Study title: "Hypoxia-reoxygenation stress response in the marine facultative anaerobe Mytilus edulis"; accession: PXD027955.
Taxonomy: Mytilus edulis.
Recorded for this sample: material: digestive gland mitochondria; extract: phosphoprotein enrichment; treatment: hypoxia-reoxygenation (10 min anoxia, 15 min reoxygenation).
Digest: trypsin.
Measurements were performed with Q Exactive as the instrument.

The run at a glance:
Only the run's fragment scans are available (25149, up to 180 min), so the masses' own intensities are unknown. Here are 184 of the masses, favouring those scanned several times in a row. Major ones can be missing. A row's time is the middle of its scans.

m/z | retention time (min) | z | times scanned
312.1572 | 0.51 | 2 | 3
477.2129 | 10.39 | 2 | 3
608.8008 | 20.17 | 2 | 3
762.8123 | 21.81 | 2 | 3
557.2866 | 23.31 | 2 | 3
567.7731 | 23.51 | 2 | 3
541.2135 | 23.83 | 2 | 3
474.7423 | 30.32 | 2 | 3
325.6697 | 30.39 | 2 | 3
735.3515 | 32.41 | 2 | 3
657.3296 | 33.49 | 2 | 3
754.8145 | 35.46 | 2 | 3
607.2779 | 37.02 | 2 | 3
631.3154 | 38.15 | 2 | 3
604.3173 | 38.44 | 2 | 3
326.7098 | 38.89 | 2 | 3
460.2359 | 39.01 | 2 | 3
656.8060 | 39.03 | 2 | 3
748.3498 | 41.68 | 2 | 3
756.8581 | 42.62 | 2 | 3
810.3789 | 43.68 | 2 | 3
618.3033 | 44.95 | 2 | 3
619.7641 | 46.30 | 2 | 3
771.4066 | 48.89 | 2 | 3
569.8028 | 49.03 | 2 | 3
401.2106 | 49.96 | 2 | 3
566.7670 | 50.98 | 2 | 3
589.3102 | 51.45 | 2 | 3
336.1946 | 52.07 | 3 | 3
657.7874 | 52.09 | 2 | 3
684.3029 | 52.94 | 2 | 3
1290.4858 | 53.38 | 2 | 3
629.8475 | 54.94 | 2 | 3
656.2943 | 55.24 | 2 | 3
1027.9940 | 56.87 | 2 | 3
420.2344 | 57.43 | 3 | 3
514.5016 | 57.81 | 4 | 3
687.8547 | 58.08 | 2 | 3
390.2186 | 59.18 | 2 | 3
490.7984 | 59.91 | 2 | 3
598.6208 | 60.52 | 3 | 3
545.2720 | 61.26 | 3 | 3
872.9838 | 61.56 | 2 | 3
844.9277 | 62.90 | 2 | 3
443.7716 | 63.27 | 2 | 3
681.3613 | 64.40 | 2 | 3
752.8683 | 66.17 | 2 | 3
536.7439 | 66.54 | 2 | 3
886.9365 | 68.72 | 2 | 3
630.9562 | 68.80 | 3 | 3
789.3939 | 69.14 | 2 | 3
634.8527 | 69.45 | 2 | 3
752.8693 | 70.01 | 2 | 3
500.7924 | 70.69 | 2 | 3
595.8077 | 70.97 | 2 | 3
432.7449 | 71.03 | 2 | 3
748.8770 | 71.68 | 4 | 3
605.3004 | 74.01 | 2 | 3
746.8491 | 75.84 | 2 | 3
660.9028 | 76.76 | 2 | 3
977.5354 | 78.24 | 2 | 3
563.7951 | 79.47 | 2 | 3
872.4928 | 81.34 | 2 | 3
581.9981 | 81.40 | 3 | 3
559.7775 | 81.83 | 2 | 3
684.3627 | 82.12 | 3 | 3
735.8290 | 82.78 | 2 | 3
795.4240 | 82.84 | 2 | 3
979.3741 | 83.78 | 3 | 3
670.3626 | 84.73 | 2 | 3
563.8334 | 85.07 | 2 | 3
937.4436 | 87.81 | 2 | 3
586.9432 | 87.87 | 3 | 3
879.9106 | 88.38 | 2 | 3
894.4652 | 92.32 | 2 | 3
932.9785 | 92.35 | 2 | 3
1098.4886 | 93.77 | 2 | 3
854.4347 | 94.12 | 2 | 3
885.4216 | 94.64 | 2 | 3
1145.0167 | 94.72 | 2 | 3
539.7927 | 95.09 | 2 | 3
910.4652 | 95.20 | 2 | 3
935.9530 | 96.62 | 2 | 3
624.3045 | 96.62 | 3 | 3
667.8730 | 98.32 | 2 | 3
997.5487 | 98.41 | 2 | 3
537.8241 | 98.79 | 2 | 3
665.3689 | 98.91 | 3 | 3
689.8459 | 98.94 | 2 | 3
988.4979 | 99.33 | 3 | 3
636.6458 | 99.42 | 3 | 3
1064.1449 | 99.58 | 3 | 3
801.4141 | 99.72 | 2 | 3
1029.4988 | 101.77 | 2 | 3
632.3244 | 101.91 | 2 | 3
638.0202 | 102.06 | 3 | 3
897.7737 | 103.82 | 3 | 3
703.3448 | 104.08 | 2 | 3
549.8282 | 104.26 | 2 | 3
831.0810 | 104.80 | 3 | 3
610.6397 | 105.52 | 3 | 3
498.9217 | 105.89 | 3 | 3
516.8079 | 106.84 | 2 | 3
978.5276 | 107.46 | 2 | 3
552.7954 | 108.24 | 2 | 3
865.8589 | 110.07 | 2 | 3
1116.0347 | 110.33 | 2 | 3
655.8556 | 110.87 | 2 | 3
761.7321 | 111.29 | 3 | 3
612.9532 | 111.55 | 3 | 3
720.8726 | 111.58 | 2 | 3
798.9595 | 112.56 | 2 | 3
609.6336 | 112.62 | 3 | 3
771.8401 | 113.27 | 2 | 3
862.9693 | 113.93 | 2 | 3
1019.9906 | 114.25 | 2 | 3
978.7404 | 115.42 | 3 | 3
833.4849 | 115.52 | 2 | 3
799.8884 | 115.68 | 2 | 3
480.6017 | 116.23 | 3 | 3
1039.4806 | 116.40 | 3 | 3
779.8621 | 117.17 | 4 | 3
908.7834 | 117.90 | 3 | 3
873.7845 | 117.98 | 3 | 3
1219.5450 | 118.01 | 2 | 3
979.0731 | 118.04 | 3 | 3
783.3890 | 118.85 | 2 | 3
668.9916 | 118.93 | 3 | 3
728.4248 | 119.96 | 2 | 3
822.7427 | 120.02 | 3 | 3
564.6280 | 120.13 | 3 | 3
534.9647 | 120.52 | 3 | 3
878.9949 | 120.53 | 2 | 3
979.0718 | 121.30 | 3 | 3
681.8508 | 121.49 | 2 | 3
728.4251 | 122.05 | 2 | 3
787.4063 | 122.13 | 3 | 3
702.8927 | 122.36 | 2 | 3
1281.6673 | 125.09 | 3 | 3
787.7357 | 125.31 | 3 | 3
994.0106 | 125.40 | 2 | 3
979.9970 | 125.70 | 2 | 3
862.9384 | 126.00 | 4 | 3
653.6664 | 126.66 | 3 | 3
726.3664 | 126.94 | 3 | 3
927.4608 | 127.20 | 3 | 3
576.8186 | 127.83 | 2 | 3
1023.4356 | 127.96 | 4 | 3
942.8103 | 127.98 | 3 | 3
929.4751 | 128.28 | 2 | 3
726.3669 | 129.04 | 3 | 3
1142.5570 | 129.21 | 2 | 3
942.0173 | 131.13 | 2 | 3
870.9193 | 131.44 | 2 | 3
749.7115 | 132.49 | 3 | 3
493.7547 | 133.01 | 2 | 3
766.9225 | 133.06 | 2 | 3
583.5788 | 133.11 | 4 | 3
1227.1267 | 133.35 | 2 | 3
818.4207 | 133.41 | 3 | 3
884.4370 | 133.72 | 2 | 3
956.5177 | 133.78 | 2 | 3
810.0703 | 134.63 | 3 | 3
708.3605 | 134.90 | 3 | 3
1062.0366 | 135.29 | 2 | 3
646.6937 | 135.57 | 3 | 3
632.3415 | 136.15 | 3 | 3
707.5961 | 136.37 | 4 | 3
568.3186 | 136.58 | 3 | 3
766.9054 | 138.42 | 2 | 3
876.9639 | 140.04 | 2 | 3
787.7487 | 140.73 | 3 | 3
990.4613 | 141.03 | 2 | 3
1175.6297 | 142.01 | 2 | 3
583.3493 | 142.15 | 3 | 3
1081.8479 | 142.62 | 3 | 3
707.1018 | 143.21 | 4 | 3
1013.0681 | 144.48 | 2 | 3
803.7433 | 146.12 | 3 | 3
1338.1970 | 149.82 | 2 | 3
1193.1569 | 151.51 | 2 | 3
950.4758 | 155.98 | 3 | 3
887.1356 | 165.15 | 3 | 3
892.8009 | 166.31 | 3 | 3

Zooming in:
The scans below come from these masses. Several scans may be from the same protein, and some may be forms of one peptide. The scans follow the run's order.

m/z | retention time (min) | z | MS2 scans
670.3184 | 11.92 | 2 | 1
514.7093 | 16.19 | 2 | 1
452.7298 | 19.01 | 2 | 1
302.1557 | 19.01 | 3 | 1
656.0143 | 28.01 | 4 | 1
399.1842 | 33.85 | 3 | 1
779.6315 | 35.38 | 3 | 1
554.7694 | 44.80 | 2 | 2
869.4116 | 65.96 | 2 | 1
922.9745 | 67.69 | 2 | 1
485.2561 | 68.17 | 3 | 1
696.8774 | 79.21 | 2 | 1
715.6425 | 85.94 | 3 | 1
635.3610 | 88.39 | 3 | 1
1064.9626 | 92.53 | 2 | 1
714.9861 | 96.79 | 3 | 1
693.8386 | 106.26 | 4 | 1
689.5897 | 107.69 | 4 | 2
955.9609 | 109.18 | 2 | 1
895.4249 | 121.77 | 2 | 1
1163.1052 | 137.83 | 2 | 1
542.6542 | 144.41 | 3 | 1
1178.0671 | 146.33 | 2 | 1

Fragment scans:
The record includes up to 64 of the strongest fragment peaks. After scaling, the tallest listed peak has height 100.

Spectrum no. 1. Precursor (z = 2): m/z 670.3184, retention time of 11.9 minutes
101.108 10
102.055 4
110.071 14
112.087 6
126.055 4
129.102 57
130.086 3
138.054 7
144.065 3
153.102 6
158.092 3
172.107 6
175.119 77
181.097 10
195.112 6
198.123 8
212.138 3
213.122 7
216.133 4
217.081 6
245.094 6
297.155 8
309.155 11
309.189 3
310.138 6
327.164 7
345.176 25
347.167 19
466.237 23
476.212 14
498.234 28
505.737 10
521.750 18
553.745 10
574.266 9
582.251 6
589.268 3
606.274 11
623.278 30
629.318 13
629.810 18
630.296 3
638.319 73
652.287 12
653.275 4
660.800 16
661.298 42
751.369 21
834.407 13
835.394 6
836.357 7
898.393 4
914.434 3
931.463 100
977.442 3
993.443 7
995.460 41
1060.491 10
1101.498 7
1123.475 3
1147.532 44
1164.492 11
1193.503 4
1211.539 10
Hits:
1) KSEPM[Oxidation]KFEGDR, confident
From: Protein disulfide-isomerase (MEDL_18638, A0A8S3RB33)
Peak identities: y8-CH4SO (931.463) | y1 (175.119) | prec-CH4SO++ (638.319) | y10-CH4SO (1147.532) | y8 (995.460) | y5 (623.278) | y8++ (498.234) | b3 (345.176) | y8-CH4SO++ (466.237) | y6 (751.369) | y3 (347.167) | y4 (476.212) | y7-CH4SO (834.407) | y10++ (606.274) | y10 (1211.539) | a1 (101.108) | y9-H2O++ (553.745) | b10-H2O++ (574.266) | b2-H2O (198.123) | b3-H2O (327.164) | Imm-R-NH3 (112.087) | b2 (216.133) | y10-H2O (1193.503) | y7 (898.393) | Imm-E (102.055) | b5 (589.268) | y1-NH3 (158.092) | y8-H2O (977.442)

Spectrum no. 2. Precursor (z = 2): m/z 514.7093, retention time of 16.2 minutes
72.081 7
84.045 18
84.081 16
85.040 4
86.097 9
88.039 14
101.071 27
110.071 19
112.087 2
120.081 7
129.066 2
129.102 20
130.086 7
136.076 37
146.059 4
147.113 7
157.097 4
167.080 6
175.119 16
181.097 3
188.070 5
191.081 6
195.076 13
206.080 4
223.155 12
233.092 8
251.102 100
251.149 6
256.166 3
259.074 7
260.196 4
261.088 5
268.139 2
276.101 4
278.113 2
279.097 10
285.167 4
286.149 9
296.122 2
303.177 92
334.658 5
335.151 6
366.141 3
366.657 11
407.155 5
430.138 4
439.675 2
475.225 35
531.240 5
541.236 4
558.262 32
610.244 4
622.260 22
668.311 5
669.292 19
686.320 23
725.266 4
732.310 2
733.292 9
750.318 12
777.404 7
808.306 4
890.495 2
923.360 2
Hits:
1) DYQM[Oxidation]GDQR, confident
From: a variant or close relative of STOM (MEDL_37492, A0A8S3T114)
Peak identities: a2 (251.102) | y2 (303.177) | Imm-Y (136.076) | y4 (475.225) | y5-CH4SO (558.262) | Imm-Q (101.071) | y6-CH4SO (686.320) | y5 (622.260) | Imm-Q-NH3 (84.045) | y1 (175.119) | a1 (88.039) | y6 (750.318) | y6-H2O++ (366.657) | b2 (279.097) | y2-NH3 (286.149) | y6-NH3 (733.292) | b3 (407.155) | b2-H2O (261.088) | int(QM[Oxidation]) (276.101) | y2-H2O (285.167) | y6-H2O (732.310) | Imm-R-NH3 (112.087)

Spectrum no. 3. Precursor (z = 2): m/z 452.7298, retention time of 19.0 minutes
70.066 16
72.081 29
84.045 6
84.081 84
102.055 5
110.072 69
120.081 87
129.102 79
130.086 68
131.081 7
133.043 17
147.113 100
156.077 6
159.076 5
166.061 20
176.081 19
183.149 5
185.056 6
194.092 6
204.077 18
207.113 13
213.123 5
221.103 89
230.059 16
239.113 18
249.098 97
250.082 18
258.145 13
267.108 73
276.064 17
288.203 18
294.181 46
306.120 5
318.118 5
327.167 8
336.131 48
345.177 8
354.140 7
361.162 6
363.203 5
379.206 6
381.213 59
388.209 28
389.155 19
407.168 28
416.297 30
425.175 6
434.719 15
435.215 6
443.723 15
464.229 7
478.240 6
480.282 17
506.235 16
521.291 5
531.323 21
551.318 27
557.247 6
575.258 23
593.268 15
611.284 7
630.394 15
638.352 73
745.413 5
Hits:
1) EHSAVSFK, confident
From: Protein disulfide-isomerase (MEDL_18638, A0A8S3RB33)
Peak identities: y1 (147.113) | b2-H2O (249.098) | Imm-F (120.081) | Imm-K-NH3 (84.081) | y1-H2O (129.102) | y6 (638.352) | b2 (267.108) | Imm-H (110.072) | y1-NH3 (130.086) | y3 (381.213) | b3-H2O (336.131) | y2 (294.181) | Imm-V (72.081) | y7++ (388.209) | b4-H2O (407.168) | y5 (551.318) | a2 (239.113) | y4 (480.282) | b5-H2O (506.235) | prec-H2O++ (443.723) | b6-H2O (593.268) | int(SAV) (258.145) | int(SAVS) (345.177) | b3 (354.140) | b6 (611.284) | int(SA-CO) (131.081) | Imm-E-H2O (84.045) | b4 (425.175) | y7-H2O++ (379.206) | int(SA) (159.076) | y3-H2O (363.203) | a1 (102.055)

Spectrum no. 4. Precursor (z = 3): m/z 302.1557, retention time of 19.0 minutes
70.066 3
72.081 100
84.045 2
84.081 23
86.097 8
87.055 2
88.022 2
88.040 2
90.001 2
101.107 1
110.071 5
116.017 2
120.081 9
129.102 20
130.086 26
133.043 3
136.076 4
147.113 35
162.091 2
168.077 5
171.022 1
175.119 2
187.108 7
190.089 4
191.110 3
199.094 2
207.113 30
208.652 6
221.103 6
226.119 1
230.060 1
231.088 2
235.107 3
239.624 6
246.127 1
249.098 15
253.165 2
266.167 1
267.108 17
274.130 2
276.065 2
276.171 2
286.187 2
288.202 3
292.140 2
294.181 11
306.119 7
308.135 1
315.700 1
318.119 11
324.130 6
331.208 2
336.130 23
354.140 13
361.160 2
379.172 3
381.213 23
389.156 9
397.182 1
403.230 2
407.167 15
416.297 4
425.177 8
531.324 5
Same neutral mass as scan 3, in a different charge state and at about the same time. Recurring here: scan 3's b2, b3, b4, y1, y2 and y3.
Hits:
1) EHSAVSFK, confident
From: Protein disulfide-isomerase (MEDL_18638, A0A8S3RB33)
Peak identities: Imm-V (72.081) | y1 (147.113) | int(SF-CO) (207.113) | y1-NH3 (130.086) | b3-H2O (336.130) | Imm-K-NH3 (84.081) | y3 (381.213) | y1-H2O (129.102) | b2 (267.108) | b2-H2O (249.098) | b4-H2O (407.167) | b3 (354.140) | y2 (294.181) | Imm-F (120.081) | b4 (425.177) | int(VS) (187.108) | Imm-H (110.071) | y3++ (191.110) | int(SF) (235.107) | Imm-E-H2O (84.045) | y2-H2O (276.171) | a4 (397.182) | Imm-K (101.107)

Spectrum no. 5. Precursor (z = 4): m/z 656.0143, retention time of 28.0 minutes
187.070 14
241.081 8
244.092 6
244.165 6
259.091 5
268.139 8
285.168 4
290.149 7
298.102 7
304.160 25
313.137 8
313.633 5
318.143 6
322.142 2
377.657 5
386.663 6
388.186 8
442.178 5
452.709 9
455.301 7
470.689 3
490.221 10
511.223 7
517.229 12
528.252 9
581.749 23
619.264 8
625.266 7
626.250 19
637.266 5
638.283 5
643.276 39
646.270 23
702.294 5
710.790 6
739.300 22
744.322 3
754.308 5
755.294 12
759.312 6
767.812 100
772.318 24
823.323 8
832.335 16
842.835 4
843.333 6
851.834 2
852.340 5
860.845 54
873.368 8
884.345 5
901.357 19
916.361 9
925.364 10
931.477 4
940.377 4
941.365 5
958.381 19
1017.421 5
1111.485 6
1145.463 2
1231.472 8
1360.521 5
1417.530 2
Hits:
1) QRQDDEEGEGGEEEEEREGEER, confident
From: YBX1 (MEDL_41175, A0A8S3TBN4)
Peak identities: y13++ (767.812) | y15++ (860.845) | b5 (643.276) | y2 (304.160) | b6 (772.318) | y9++ (581.749) | y10++ (646.270) | y12++ (739.300) | b5-NH3 (626.250) | b8 (958.381) | b7 (901.357) | y14++ (832.335) | int(EG) (187.070) | y8++ (517.229) | b6-NH3 (755.294) | y16++ (925.364) | y4 (490.221) | b4 (528.252) | y7++ (452.709) | y16-H2O++ (916.361) | a7 (873.368) | b5-H2O++ (313.137) | int(EE-H2O) (241.081) | y5 (619.264) | b2-NH3 (268.139) | y14-H2O++ (823.323) | y6++ (388.186) | b4-NH3 (511.223) | b5-H2O (625.266) | b6++ (386.663) | int(QD) (244.092) | y11++ (710.790) | int(EE) (259.091) | b7-H2O++ (442.178) | b6-H2O (754.308) | b6-H2O++ (377.657) | y10-H2O++ (637.266) | b8-H2O (940.377) | b2 (285.168) | b8-H2O++ (470.689) | a6 (744.322) | y9-NH3 (1145.463) | b5++ (322.142) | y15-H2O++ (851.834)

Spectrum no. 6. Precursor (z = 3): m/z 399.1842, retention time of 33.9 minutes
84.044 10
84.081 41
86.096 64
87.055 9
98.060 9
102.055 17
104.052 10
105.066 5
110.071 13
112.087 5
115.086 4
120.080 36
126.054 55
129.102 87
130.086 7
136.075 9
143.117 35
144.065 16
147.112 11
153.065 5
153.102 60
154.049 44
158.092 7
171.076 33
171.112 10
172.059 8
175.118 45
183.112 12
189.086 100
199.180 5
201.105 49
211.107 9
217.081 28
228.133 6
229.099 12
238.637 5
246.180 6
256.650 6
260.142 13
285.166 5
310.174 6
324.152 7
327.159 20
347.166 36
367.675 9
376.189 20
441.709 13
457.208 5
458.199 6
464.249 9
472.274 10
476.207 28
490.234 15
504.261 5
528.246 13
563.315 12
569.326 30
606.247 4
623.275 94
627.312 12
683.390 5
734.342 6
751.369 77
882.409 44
Compared with scan 1, the neutral mass is about 144.09 Da lighter. Recurring here: scan 1's y1, y3, y4, y5 and y6.
Hits:
1) SEPMKFEGDR, confident
From: Protein disulfide-isomerase (MEDL_18638, A0A8S3RB33)
Peak identities: a2 (189.086) | y5 (623.275) | y6 (751.369) | int(PM-CO) (201.105) | y1 (175.118) | y7 (882.409) | Imm-K-NH3 (84.081) | Imm-F (120.080) | y3 (347.166) | b2 (217.081) | y4 (476.207) | y6++ (376.189) | y8+++ (327.159) | Imm-E (102.055) | y8++ (490.234) | y7++ (441.709) | int(MK) (260.142) | int(PM) (229.099) | Imm-M (104.052) | Imm-E-H2O (84.044) | y6-NH3++ (367.675) | y1-NH3 (158.092) | y4-H2O (458.199) | y6-NH3 (734.342) | Imm-R-NH3 (112.087) | int(PMKF) (504.261) | y5-NH3 (606.247)

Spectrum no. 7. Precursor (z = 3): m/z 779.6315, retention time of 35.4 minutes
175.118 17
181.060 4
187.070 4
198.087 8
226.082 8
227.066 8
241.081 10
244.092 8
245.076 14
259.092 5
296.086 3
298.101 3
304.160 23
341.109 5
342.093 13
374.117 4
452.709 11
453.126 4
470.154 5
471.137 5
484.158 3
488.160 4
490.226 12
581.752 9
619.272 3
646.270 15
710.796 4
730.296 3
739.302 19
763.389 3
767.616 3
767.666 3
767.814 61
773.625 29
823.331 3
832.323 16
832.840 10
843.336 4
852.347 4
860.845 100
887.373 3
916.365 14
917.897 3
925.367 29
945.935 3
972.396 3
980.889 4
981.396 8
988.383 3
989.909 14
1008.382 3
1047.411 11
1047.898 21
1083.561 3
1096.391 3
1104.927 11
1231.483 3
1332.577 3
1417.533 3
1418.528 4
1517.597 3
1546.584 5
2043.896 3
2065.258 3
Compared with scan 5, this peptide measures about 284.16 Da lighter. The peaks in common include that scan's y9++, y10++, y11++, y12++, y13++, y14++, y15++ and y16++. Moved by the same mass: scan 5's b4 to 244.092 (b2 here), b6 to 488.160 (b4 here).
Hits:
1) QDDEEGEGGEEEEEREGEER, confident
From: YBX1 (MEDL_41175, A0A8S3TBN4)
Peak identities: y15++ (860.845) | y13++ (767.814) | prec-H2O+++ (773.625) | y16++ (925.367) | y2 (304.160) | y12++ (739.302) | y1 (175.118) | y14++ (832.323) | y10++ (646.270) | int(DE) (245.076) | y16-H2O++ (916.365) | b3-NH3 (342.093) | y4 (490.226) | y18++ (1047.411) | y7++ (452.709) | y19++ (1104.927) | int(EE-H2O) (241.081) | y9++ (581.752) | b2 (244.092) | b2-NH3 (227.066) | y17-H2O++ isotope (981.396) | b2-H2O (226.082) | b3-H2O (341.109) | int(EE) (259.092) | b4-H2O (470.154) | b4-NH3 (471.137) | y11++ (710.796) | y17-H2O++ (980.889) | int(DEE) (374.117) | int(EG) (187.070) | b4 (488.160) | y15-NH3++ (852.347) | y19-NH3++ (1096.391) | y13-NH3 (1517.597) | y5 (619.272) | y12-H2O++ (730.296) | y14-H2O++ (823.331) | y7-NH3 (887.373)

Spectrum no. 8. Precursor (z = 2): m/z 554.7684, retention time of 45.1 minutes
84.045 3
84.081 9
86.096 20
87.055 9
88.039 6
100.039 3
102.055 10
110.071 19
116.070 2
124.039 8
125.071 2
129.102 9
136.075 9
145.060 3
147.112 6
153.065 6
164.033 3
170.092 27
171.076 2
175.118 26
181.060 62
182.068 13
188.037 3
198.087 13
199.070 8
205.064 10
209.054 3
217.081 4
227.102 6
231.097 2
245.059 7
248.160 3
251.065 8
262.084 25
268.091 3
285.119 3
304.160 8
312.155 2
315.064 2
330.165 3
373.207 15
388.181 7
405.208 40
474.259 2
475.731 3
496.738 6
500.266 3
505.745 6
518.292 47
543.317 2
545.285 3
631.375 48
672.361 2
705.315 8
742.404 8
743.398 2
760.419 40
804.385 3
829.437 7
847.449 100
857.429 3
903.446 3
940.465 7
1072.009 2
Hits:
1) NM[Oxidation]SELLTER, confident
From: STOM (MEDL_37492, A0A8S3T114)
Peak identities: y7 (847.449) | y5 (631.375) | y4 (518.292) | y3 (405.208) | y6 (760.419) | y1 (175.118) | b2 (262.084) | Imm-L/I (86.096) | b2-CH4SO (198.087) | Imm-E (102.055) | a1 (87.055) | y2 (304.160) | int(SE-H2O) (199.070) | y6-H2O (742.404) | y7-H2O (829.437) | b2-NH3 (245.059) | y3-NH3 (388.181) | int(SE) (217.081) | Imm-E-H2O (84.045) | b3-CH4SO (285.119) | int(SEL) (330.165) | int(TE) (231.097) | y6-NH3 (743.398) | int(SEL-H2O) (312.155)

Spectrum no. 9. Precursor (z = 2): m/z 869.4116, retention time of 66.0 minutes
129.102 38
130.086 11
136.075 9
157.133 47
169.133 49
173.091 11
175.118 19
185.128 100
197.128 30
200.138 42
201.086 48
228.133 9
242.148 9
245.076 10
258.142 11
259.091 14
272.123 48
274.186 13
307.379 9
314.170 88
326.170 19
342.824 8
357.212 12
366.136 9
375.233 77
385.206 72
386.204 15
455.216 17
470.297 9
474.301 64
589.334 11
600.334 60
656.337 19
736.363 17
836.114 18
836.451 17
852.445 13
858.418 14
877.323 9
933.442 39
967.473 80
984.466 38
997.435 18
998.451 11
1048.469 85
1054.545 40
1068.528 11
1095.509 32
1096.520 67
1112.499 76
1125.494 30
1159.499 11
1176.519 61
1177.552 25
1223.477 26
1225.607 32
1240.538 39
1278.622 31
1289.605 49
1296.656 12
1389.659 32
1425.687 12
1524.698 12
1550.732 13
Hits:
1) LAEALQDNM[Oxidation]M[Oxidation]DVTVR, confident
From: PCME (MEDL_7284, A0A8S3QC97)
Peak identities: b2 (185.128) | b3 (314.170) | y9-CH4SO (1048.469) | y3 (375.233) | b4 (385.206) | y4 (474.301) | y11-CH4SO (1289.605) | int(AEA) (272.123) | a2 (157.133) | y8-CH4SO (933.442) | y1 (175.118) | y8 (997.435) | y6 (736.363) | y2 (274.186) | a4 (357.212) | y5 (589.334)

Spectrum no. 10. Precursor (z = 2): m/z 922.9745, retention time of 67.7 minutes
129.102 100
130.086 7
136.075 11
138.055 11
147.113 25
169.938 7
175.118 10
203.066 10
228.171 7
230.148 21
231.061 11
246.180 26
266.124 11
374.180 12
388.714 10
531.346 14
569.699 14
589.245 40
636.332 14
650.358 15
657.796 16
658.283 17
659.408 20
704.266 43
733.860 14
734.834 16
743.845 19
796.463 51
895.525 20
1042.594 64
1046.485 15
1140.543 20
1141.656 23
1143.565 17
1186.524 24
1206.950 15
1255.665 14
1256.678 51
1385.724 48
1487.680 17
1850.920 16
Hits:
1) DDTKEDVFVHQTAIVK, confident
From: YBX1 (MEDL_41175, A0A8S3TBN4)
Peak identities: y1-H2O (129.102) | y9 (1042.594) | y11 (1256.678) | y7 (796.463) | y12 (1385.724) | b6 (704.266) | b5 (589.245) | y2 (246.180) | y1 (147.113) | b10 (1186.524) | y10 (1141.656) | int(TK) (230.148) | y6 (659.408) | y8 (895.525) | b13++ (743.845) | b11++ (657.796) | b13-H2O++ (734.834) | y5 (531.346) | int(HQ) (266.124) | b2 (231.061) | a2 (203.066) | y1-NH3 (130.086) | y2-H2O (228.171)

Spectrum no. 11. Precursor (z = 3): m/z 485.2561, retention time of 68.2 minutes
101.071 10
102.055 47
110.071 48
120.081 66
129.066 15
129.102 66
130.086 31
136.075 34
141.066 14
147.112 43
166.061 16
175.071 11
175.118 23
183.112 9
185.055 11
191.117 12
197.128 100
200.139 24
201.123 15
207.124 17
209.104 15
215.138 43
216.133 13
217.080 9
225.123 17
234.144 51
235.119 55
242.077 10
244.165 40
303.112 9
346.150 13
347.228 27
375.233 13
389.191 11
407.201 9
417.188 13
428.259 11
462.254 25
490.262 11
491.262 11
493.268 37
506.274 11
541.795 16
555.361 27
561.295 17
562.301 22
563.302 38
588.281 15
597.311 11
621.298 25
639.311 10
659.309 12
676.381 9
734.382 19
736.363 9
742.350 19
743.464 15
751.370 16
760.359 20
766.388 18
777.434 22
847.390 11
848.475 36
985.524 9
Hits:
1) ELEPHATLTDLSK, confident
From: PCME (MEDL_7284, A0A8S3QC97)
Peak identities: y1-H2O (129.102) | y2 (234.144) | Imm-H (110.071) | a1 (102.055) | y1 (147.112) | a2 (215.138) | y5 (563.302) | y9++ (493.268) | y8 (848.475) | y1-NH3 (130.086) | y3 (347.228) | y4 (462.254) | y7 (777.434) | b7-H2O (760.359) | b2-H2O (225.123) | y10++ (541.795) | b5-H2O (588.281) | y2-H2O (216.133) | b6-H2O (659.309) | y11-H2O++ (597.311) | y9 (985.524) | y6 (676.381) | int(PHAT) (407.201)

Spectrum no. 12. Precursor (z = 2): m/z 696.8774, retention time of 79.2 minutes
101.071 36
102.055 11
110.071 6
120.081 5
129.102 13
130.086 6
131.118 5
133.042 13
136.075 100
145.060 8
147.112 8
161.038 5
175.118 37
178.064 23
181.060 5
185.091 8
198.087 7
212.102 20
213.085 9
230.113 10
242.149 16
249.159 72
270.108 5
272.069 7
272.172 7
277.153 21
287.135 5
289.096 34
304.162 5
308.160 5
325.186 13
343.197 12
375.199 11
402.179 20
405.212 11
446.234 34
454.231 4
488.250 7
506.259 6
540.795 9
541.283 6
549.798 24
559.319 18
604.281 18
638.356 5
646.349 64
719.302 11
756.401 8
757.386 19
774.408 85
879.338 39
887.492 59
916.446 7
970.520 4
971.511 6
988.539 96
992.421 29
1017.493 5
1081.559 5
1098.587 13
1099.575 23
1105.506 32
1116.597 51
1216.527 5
Hits:
1) YLQTLQSIAAER, confident
From: a variant or close relative of STOM (MEDL_37492, A0A8S3T114)
Peak identities: Imm-Y (136.075) | y9 (988.539) | y7 (774.408) | a2 (249.159) | y6 (646.349) | y8 (887.492) | y10 (1116.597) | y1 (175.118) | Imm-Q (101.071) | y4 (446.234) | y10-H2O++ (549.798) | y10-NH3 (1099.575) | b2 (277.153) | int(QT-H2O) (212.102) | y7-NH3 (757.386) | y5 (559.319) | int(LQ) (242.149) | int(LQT-H2O) (325.186) | y10-H2O (1098.587) | int(LQT) (343.197) | b3 (405.212) | y3 (375.199) | Imm-E (102.055) | int(QT) (230.113) | y7-H2O (756.401) | b4-H2O (488.250) | y9-NH3 (971.511) | b4 (506.259) | y2-NH3 (287.135) | y2 (304.162) | y9-H2O (970.520)
Likely interfering peptide: C[Carbamidomethyl]QLIC[Carbamidomethyl]DQWDR (2+), giving b2 (289.096) | b3 (402.179) | y4 (604.281) | y6 (879.338) | y7 (992.421) | y8 (1105.506)

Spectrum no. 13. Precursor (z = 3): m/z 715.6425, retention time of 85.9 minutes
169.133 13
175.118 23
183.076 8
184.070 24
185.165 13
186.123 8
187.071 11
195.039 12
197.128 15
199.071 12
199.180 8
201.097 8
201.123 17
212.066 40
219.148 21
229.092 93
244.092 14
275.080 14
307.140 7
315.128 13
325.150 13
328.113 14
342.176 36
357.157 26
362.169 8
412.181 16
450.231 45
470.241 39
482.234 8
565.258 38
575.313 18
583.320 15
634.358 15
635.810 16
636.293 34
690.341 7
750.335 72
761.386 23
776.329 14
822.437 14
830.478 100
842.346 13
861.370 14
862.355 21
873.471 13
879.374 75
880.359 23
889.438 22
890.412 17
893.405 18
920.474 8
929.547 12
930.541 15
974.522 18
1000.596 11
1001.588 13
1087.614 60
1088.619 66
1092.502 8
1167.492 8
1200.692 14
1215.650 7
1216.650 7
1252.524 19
Hits:
1) VFDPTM[Oxidation]SVC[Carbamidomethyl]NVENADSSTR, confident
From: a variant or close relative of STOM (MEDL_37492, A0A8S3T114)
Peak identities: y8 (879.374) | y7 (750.335) | y4 (450.231) | y5 (565.258) | y6 (636.293) | y1 (175.118) | a2 (219.148) | y8-NH3 (862.355) | y11 (1252.524) | b8 (893.405) | y8-H2O (861.370) | b7-H2O (776.329) | int(ENA) (315.128) | y10 (1092.502) | b3 (362.169) | b10 (1167.492)

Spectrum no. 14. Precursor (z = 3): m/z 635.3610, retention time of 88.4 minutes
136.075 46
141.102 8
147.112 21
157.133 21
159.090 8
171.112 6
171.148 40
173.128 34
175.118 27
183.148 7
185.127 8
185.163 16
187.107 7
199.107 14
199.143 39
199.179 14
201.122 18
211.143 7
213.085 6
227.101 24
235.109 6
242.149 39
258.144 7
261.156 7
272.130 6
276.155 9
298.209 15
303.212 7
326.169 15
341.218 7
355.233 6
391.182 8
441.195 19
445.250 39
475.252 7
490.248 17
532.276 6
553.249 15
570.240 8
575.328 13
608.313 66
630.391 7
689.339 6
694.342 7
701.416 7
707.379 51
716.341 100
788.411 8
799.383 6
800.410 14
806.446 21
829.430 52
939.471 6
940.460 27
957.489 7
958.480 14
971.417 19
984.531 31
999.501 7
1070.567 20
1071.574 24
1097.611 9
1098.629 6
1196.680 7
Hits:
1) AILIQSDKDIVVYGVNR with an M+1 precursor, confident
From: Chromo domain-containing protein (MEDL_31386, A0A8S3SLG9)
Peak identities: y5 (608.313) | y6 (707.379) | Imm-Y (136.075) | y4 (445.250) | b9 (984.531) | y1 (175.118) | a2 (157.133) | y7 (806.446) | b3 (298.209) | b10 (1097.611) | b2 (185.127) | b11 (1196.680) | y2-NH3 (272.130) | int(LIQ) (355.233)

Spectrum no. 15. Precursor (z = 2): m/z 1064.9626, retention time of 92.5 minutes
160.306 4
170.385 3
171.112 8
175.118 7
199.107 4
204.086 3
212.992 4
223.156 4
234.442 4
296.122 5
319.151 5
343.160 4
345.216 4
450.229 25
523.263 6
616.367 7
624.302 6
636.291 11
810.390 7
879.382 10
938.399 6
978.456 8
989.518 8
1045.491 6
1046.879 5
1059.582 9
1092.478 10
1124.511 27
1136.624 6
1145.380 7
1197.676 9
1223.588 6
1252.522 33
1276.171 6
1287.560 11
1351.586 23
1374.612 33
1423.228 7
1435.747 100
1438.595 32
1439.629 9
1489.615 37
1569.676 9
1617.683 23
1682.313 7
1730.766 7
Against scan 13, the neutral mass is about 16.00 Da lighter. The peaks in common include scan 13's y1, y4, y6, y8, y10 and y11.
Hits:
1) VFDPTMSVC[Carbamidomethyl]NVENADSSTR, confident
From: a variant or close relative of STOM (MEDL_37492, A0A8S3T114)
Peak identities: y11 (1252.522) | y13 (1438.595) | y4 (450.229) | y12 (1351.586) | y6 (636.291) | y8 (879.382) | y10 (1092.478) | y14 (1569.676) | y9 (978.456) | y1 (175.118) | int(NVE) (343.160)
Likely interfering peptide: AVNDLQDSYGQEWTYGQR (2+), giving b2 (171.112) | y4 (523.263) | y6 (810.390) | y9 (1124.511) | y13 (1617.683) | y14 (1730.766)

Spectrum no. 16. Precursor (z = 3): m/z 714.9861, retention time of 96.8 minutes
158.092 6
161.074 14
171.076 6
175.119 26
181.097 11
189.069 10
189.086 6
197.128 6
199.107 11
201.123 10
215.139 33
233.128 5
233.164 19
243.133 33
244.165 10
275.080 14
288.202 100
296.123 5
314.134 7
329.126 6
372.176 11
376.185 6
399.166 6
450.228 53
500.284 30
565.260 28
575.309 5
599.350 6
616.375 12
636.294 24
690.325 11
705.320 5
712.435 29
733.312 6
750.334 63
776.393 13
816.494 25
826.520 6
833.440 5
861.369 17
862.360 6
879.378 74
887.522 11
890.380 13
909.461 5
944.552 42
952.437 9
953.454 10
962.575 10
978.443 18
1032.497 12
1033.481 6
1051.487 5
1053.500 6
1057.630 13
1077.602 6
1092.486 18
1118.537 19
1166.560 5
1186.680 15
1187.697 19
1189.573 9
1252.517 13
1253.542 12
Hits:
1) IFDPTMSVC[Carbamidomethyl]NVENADSSTR, confident
From: STOM (MEDL_37492, A0A8S3T114)
Peak identities: y8 (879.378) | y7 (750.334) | y4 (450.228) | y5 (565.260) | y1 (175.119) | y6 (636.294) | a2 (233.164) | y10 (1092.486) | y9 (978.443) | y8-H2O (861.369) | y11 (1252.517) | int(DPT) (314.134) | b3 (376.185) | y7-NH3 (733.312) | y1-NH3 (158.092) | b6 (705.320) | int(DPT-H2O) (296.123)

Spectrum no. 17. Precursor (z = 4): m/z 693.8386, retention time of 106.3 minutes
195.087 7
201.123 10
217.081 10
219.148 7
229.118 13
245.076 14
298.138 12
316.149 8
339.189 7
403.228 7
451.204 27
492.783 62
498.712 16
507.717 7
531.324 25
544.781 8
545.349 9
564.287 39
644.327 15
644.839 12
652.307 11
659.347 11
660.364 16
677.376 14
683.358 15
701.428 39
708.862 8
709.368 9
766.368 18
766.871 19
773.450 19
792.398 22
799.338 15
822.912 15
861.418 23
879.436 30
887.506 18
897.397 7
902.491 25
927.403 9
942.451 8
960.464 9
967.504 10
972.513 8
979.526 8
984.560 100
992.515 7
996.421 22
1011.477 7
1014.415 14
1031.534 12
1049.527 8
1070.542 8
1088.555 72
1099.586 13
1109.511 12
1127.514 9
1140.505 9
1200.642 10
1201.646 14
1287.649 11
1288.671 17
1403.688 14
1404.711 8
Hits:
1) DSIAHQM[Oxidation]QSILDESTDPWGIKVER with an M+1 precursor, confident
From: STOM (MEDL_37492, A0A8S3T114)
Peak identities: y8 (984.560) | y8++ (492.783) | y6 (701.428) | y4 (531.324) | b9-H2O (996.421) | y13++ isotope (766.871) | y7 (887.506) | y13++ (766.368) | b9-H2O++ (498.712) | y14++ (822.912) | b7 (799.338) | int(DE) (245.076) | y10 isotope (1201.646) | int(LD) (229.118) | y9 (1099.586) | b3-H2O (298.138) | b10-H2O (1109.511) | b6 (652.307) | int(SI) (201.123) | y10 (1200.642) | int(ES) (217.081) | y12++ isotope (709.368) | b10 (1127.514) | b8 (927.403) | y12++ (708.862) | b3 (316.149) | b9++ (507.717) | y3 (403.228)

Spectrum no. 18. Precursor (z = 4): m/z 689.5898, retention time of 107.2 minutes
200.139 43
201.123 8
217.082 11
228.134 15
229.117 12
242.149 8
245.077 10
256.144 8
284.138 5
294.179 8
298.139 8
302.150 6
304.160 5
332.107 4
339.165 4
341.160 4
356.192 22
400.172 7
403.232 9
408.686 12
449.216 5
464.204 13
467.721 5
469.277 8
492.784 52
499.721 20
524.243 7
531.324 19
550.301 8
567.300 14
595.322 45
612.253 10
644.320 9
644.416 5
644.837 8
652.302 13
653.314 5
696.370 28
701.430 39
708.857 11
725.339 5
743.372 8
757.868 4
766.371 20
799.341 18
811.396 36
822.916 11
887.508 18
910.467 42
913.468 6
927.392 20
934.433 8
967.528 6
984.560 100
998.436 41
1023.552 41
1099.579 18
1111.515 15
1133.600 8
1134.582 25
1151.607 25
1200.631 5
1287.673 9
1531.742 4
Hits:
1) DSIAHQMQSILDESTDPWGIKVER, confident
From: STOM (MEDL_37492, A0A8S3T114)
Peak identities: y8 (984.560) | y8++ (492.784) | b9 (998.436) | y6 (701.430) | b9++ (499.721) | y13++ (766.371) | y4 (531.324) | y9 (1099.579) | y7 (887.508) | b10 (1111.515) | b6 (652.302) | int(LD) (229.117) | y14++ (822.916) | int(ES) (217.082) | y12++ (708.857) | int(DE) (245.077) | y3 (403.232) | y11 (1287.673) | y9++ (550.301) | int(SI) (201.123) | b3-H2O (298.139) | int(PW-CO) (256.144) | b5 (524.243) | y8-NH3 (967.528) | int(PW) (284.138) | y10 (1200.631) | y2 (304.160) | y5 (644.416) | int(PWG) (341.160) | int(DES) (332.107) | y13 (1531.742) | y13-NH3++ (757.868)

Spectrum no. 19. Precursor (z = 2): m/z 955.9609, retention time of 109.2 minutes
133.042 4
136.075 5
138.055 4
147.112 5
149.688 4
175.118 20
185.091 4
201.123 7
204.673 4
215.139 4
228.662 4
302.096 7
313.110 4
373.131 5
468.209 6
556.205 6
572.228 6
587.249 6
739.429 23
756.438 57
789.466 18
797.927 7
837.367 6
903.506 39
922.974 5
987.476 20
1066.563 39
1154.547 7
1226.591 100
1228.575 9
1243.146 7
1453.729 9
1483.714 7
Hits:
1) VDENNIC[Carbamidomethyl]YFPSVIANR, fairly confident
From: ABCC1 (MEDL_15446, A0A8S3QUZ3)
Peak identities: y10 (1226.591) | y7 (756.438) | y9 (1066.563) | y8 (903.506) | y1 (175.118) | y12 (1453.729) | b5 (572.228) | Imm-Y (136.075) | int(PS) (185.091) | Imm-C(cam) (133.042)

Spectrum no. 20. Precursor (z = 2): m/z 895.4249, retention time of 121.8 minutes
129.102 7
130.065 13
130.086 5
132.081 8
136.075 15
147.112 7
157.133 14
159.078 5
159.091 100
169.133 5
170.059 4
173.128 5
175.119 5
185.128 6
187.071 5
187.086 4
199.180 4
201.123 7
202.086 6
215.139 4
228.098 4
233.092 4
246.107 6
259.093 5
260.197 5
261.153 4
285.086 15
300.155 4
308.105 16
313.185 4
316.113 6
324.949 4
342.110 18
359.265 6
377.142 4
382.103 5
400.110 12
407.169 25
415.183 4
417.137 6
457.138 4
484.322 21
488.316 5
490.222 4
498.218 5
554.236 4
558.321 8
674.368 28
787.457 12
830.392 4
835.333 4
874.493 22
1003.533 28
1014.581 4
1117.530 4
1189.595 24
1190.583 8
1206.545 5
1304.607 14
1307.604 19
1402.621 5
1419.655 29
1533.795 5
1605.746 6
Hits:
1) AIWDDGEESLGEEVLK, confident
From: PSMC3 (MEDL_47177, A0A8S3TM25)
Peak identities: Imm-W (159.091) | y13 (1419.655) | y6 (674.368) | y9 (1003.533) | y11 (1189.595) | y8 (874.493) | a2 (157.133) | y12 (1304.607) | y7 (787.457) | y1-H2O (129.102) | y1 (147.112) | int(SL) (201.123) | y14 (1605.746) | y3 (359.265) | b2 (185.128) | int(GEE) (316.113) | int(WDD) (417.137) | int(SL-CO) (173.128) | y2 (260.197) | int(GE-CO) (159.078) | y1-NH3 (130.086) | y13-NH3 (1402.621) | int(GE) (187.071) | y4 (488.316) | int(EE) (259.093) | int(GEEV) (415.183) | int(LGE) (300.155)

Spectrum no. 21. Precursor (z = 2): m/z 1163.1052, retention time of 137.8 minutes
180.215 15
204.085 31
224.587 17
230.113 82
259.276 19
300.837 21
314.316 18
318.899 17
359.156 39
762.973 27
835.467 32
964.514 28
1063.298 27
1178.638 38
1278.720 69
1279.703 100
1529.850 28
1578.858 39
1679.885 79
Hits:
1) TQESSLTGEITTLQ[Deamidated]QQFTALK, fairly confident
From: HIP1 (MEDL_4585, A0A8S3PZV9)
Peak identities: y11 (1279.703) | b2 (230.113) | y15 (1679.885) | b3 (359.156) | y14 (1578.858) | y10 (1178.638) | y7 (835.467) | y8 (964.514)

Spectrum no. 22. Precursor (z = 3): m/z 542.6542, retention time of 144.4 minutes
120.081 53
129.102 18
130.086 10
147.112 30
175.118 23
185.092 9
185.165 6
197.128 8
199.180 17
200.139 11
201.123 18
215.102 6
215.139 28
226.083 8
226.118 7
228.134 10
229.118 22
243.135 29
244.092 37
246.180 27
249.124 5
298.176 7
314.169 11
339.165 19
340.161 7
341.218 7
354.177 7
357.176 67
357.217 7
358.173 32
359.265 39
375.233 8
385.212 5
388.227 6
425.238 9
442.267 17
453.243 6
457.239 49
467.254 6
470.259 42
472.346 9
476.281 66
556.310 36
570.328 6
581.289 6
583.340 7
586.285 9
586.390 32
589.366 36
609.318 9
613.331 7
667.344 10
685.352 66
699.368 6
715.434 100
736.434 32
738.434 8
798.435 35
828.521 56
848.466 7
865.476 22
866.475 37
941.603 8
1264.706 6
Hits: unidentified

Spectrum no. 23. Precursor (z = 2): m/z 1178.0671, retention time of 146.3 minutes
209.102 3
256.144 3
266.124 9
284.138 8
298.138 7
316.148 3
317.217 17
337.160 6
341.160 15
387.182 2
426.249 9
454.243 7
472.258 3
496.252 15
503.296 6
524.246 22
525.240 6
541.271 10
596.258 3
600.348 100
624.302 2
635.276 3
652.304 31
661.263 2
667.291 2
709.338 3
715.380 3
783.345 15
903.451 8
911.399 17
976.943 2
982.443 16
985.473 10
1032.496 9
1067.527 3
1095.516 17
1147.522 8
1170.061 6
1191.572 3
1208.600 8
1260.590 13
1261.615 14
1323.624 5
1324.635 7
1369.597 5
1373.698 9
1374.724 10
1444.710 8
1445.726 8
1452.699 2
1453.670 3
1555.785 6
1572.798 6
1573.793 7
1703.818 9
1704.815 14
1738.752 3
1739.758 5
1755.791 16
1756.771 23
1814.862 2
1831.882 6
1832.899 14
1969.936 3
Hits:
1) DSIAAQMQHILDESTDPWGIK, confident
From: a variant or close relative of STOM (MEDL_37492, A0A8S3T114)
Peak identities: y5 (600.348) | b10 (1095.516) | y3 (317.217) | b9 (982.443) | b16 (1755.791) | int(PWG) (341.160) | y11 (1260.590) | y12 (1373.698) | y9 (1032.496) | int(QH) (266.124) | y8 (903.451) | int(PW) (284.138) | y10 (1147.522) | b11 (1208.600) | b3-H2O (298.138) | int(PWGI) (454.243) | b12 isotope (1324.635) | y4 (503.296) | b16-NH3 isotope (1739.758) | b12 (1323.624) | b3 (316.148) | int(PW-CO) (256.144) | b16-NH3 (1738.752) | a10 (1067.527) | b11-NH3 (1191.572) | y6 (715.380) | b13 (1452.699) | b4 (387.182)

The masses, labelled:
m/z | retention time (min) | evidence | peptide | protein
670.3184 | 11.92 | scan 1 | KSEPM[Oxidation]KFEGDR | Protein disulfide-isomerase (A0A8S3RB33)
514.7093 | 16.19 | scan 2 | DYQM[Oxidation]GDQR | a variant or close relative of STOM (A0A8S3T114)
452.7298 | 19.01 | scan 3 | EHSAVSFK | Protein disulfide-isomerase (A0A8S3RB33)
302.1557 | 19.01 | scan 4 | EHSAVSFK | Protein disulfide-isomerase (A0A8S3RB33)
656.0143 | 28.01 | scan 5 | QRQDDEEGEGGEEEEEREGEER | YBX1 (A0A8S3TBN4)
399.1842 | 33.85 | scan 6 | SEPMKFEGDR | Protein disulfide-isomerase (A0A8S3RB33)
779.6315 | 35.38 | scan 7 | QDDEEGEGGEEEEEREGEER | YBX1 (A0A8S3TBN4)
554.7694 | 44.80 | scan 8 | NM[Oxidation]SELLTER | STOM (A0A8S3T114)
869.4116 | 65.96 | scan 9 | LAEALQDNM[Oxidation]M[Oxidation]DVTVR | PCME (A0A8S3QC97)
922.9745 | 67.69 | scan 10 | DDTKEDVFVHQTAIVK | YBX1 (A0A8S3TBN4)
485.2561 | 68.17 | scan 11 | ELEPHATLTDLSK | PCME (A0A8S3QC97)
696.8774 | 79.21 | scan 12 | YLQTLQSIAAER | a variant or close relative of STOM (A0A8S3T114)
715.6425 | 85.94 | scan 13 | VFDPTM[Oxidation]SVC[Carbamidomethyl]NVENADSSTR | a variant or close relative of STOM (A0A8S3T114)
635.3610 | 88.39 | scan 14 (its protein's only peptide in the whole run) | AILIQSDKDIVVYGVNR with an M+1 precursor | Chromo domain-containing protein (A0A8S3SLG9) (rests on one peptide)
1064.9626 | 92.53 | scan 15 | VFDPTMSVC[Carbamidomethyl]NVENADSSTR | a variant or close relative of STOM (A0A8S3T114)
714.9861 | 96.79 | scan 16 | IFDPTMSVC[Carbamidomethyl]NVENADSSTR | STOM (A0A8S3T114)
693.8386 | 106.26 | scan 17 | DSIAHQM[Oxidation]QSILDESTDPWGIKVER with an M+1 precursor | STOM (A0A8S3T114)
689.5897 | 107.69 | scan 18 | DSIAHQMQSILDESTDPWGIKVER | STOM (A0A8S3T114)
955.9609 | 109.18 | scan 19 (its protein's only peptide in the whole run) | VDENNIC[Carbamidomethyl]YFPSVIANR | ABCC1 (A0A8S3QUZ3) (rests on one peptide)
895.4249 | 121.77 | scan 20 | AIWDDGEESLGEEVLK | PSMC3 (A0A8S3TM25)
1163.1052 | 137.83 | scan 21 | TQESSLTGEITTLQ[Deamidated]QQFTALK | HIP1 (A0A8S3PZV9)
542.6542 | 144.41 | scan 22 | unassigned | -
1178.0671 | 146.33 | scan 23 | DSIAAQMQHILDESTDPWGIK | a variant or close relative of STOM (A0A8S3T114)

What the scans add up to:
- Scans 1, 3, 4 and 6: 3 peptides of Protein disulfide-isomerase (MEDL_18638, A0A8S3RB33). These scans cover residues 584-594 and 605-612 of its 617 residues.
- Scans 2, 8, 12, 13, 15, 16, 17, 18 and 23: 7 peptides of STOM (MEDL_37492, A0A8S3T114) or of its close relatives.
- Scans 5, 7 and 10: 3 peptides of YBX1 (MEDL_41175, A0A8S3TBN4). These scans cover residues 42-57 and 130-151 of its 284 residues.
- Scans 9 and 11: 2 peptides of PCME (MEDL_7284, A0A8S3QC97). These scans cover residues 391-403 and 485-499 of its 547 residues.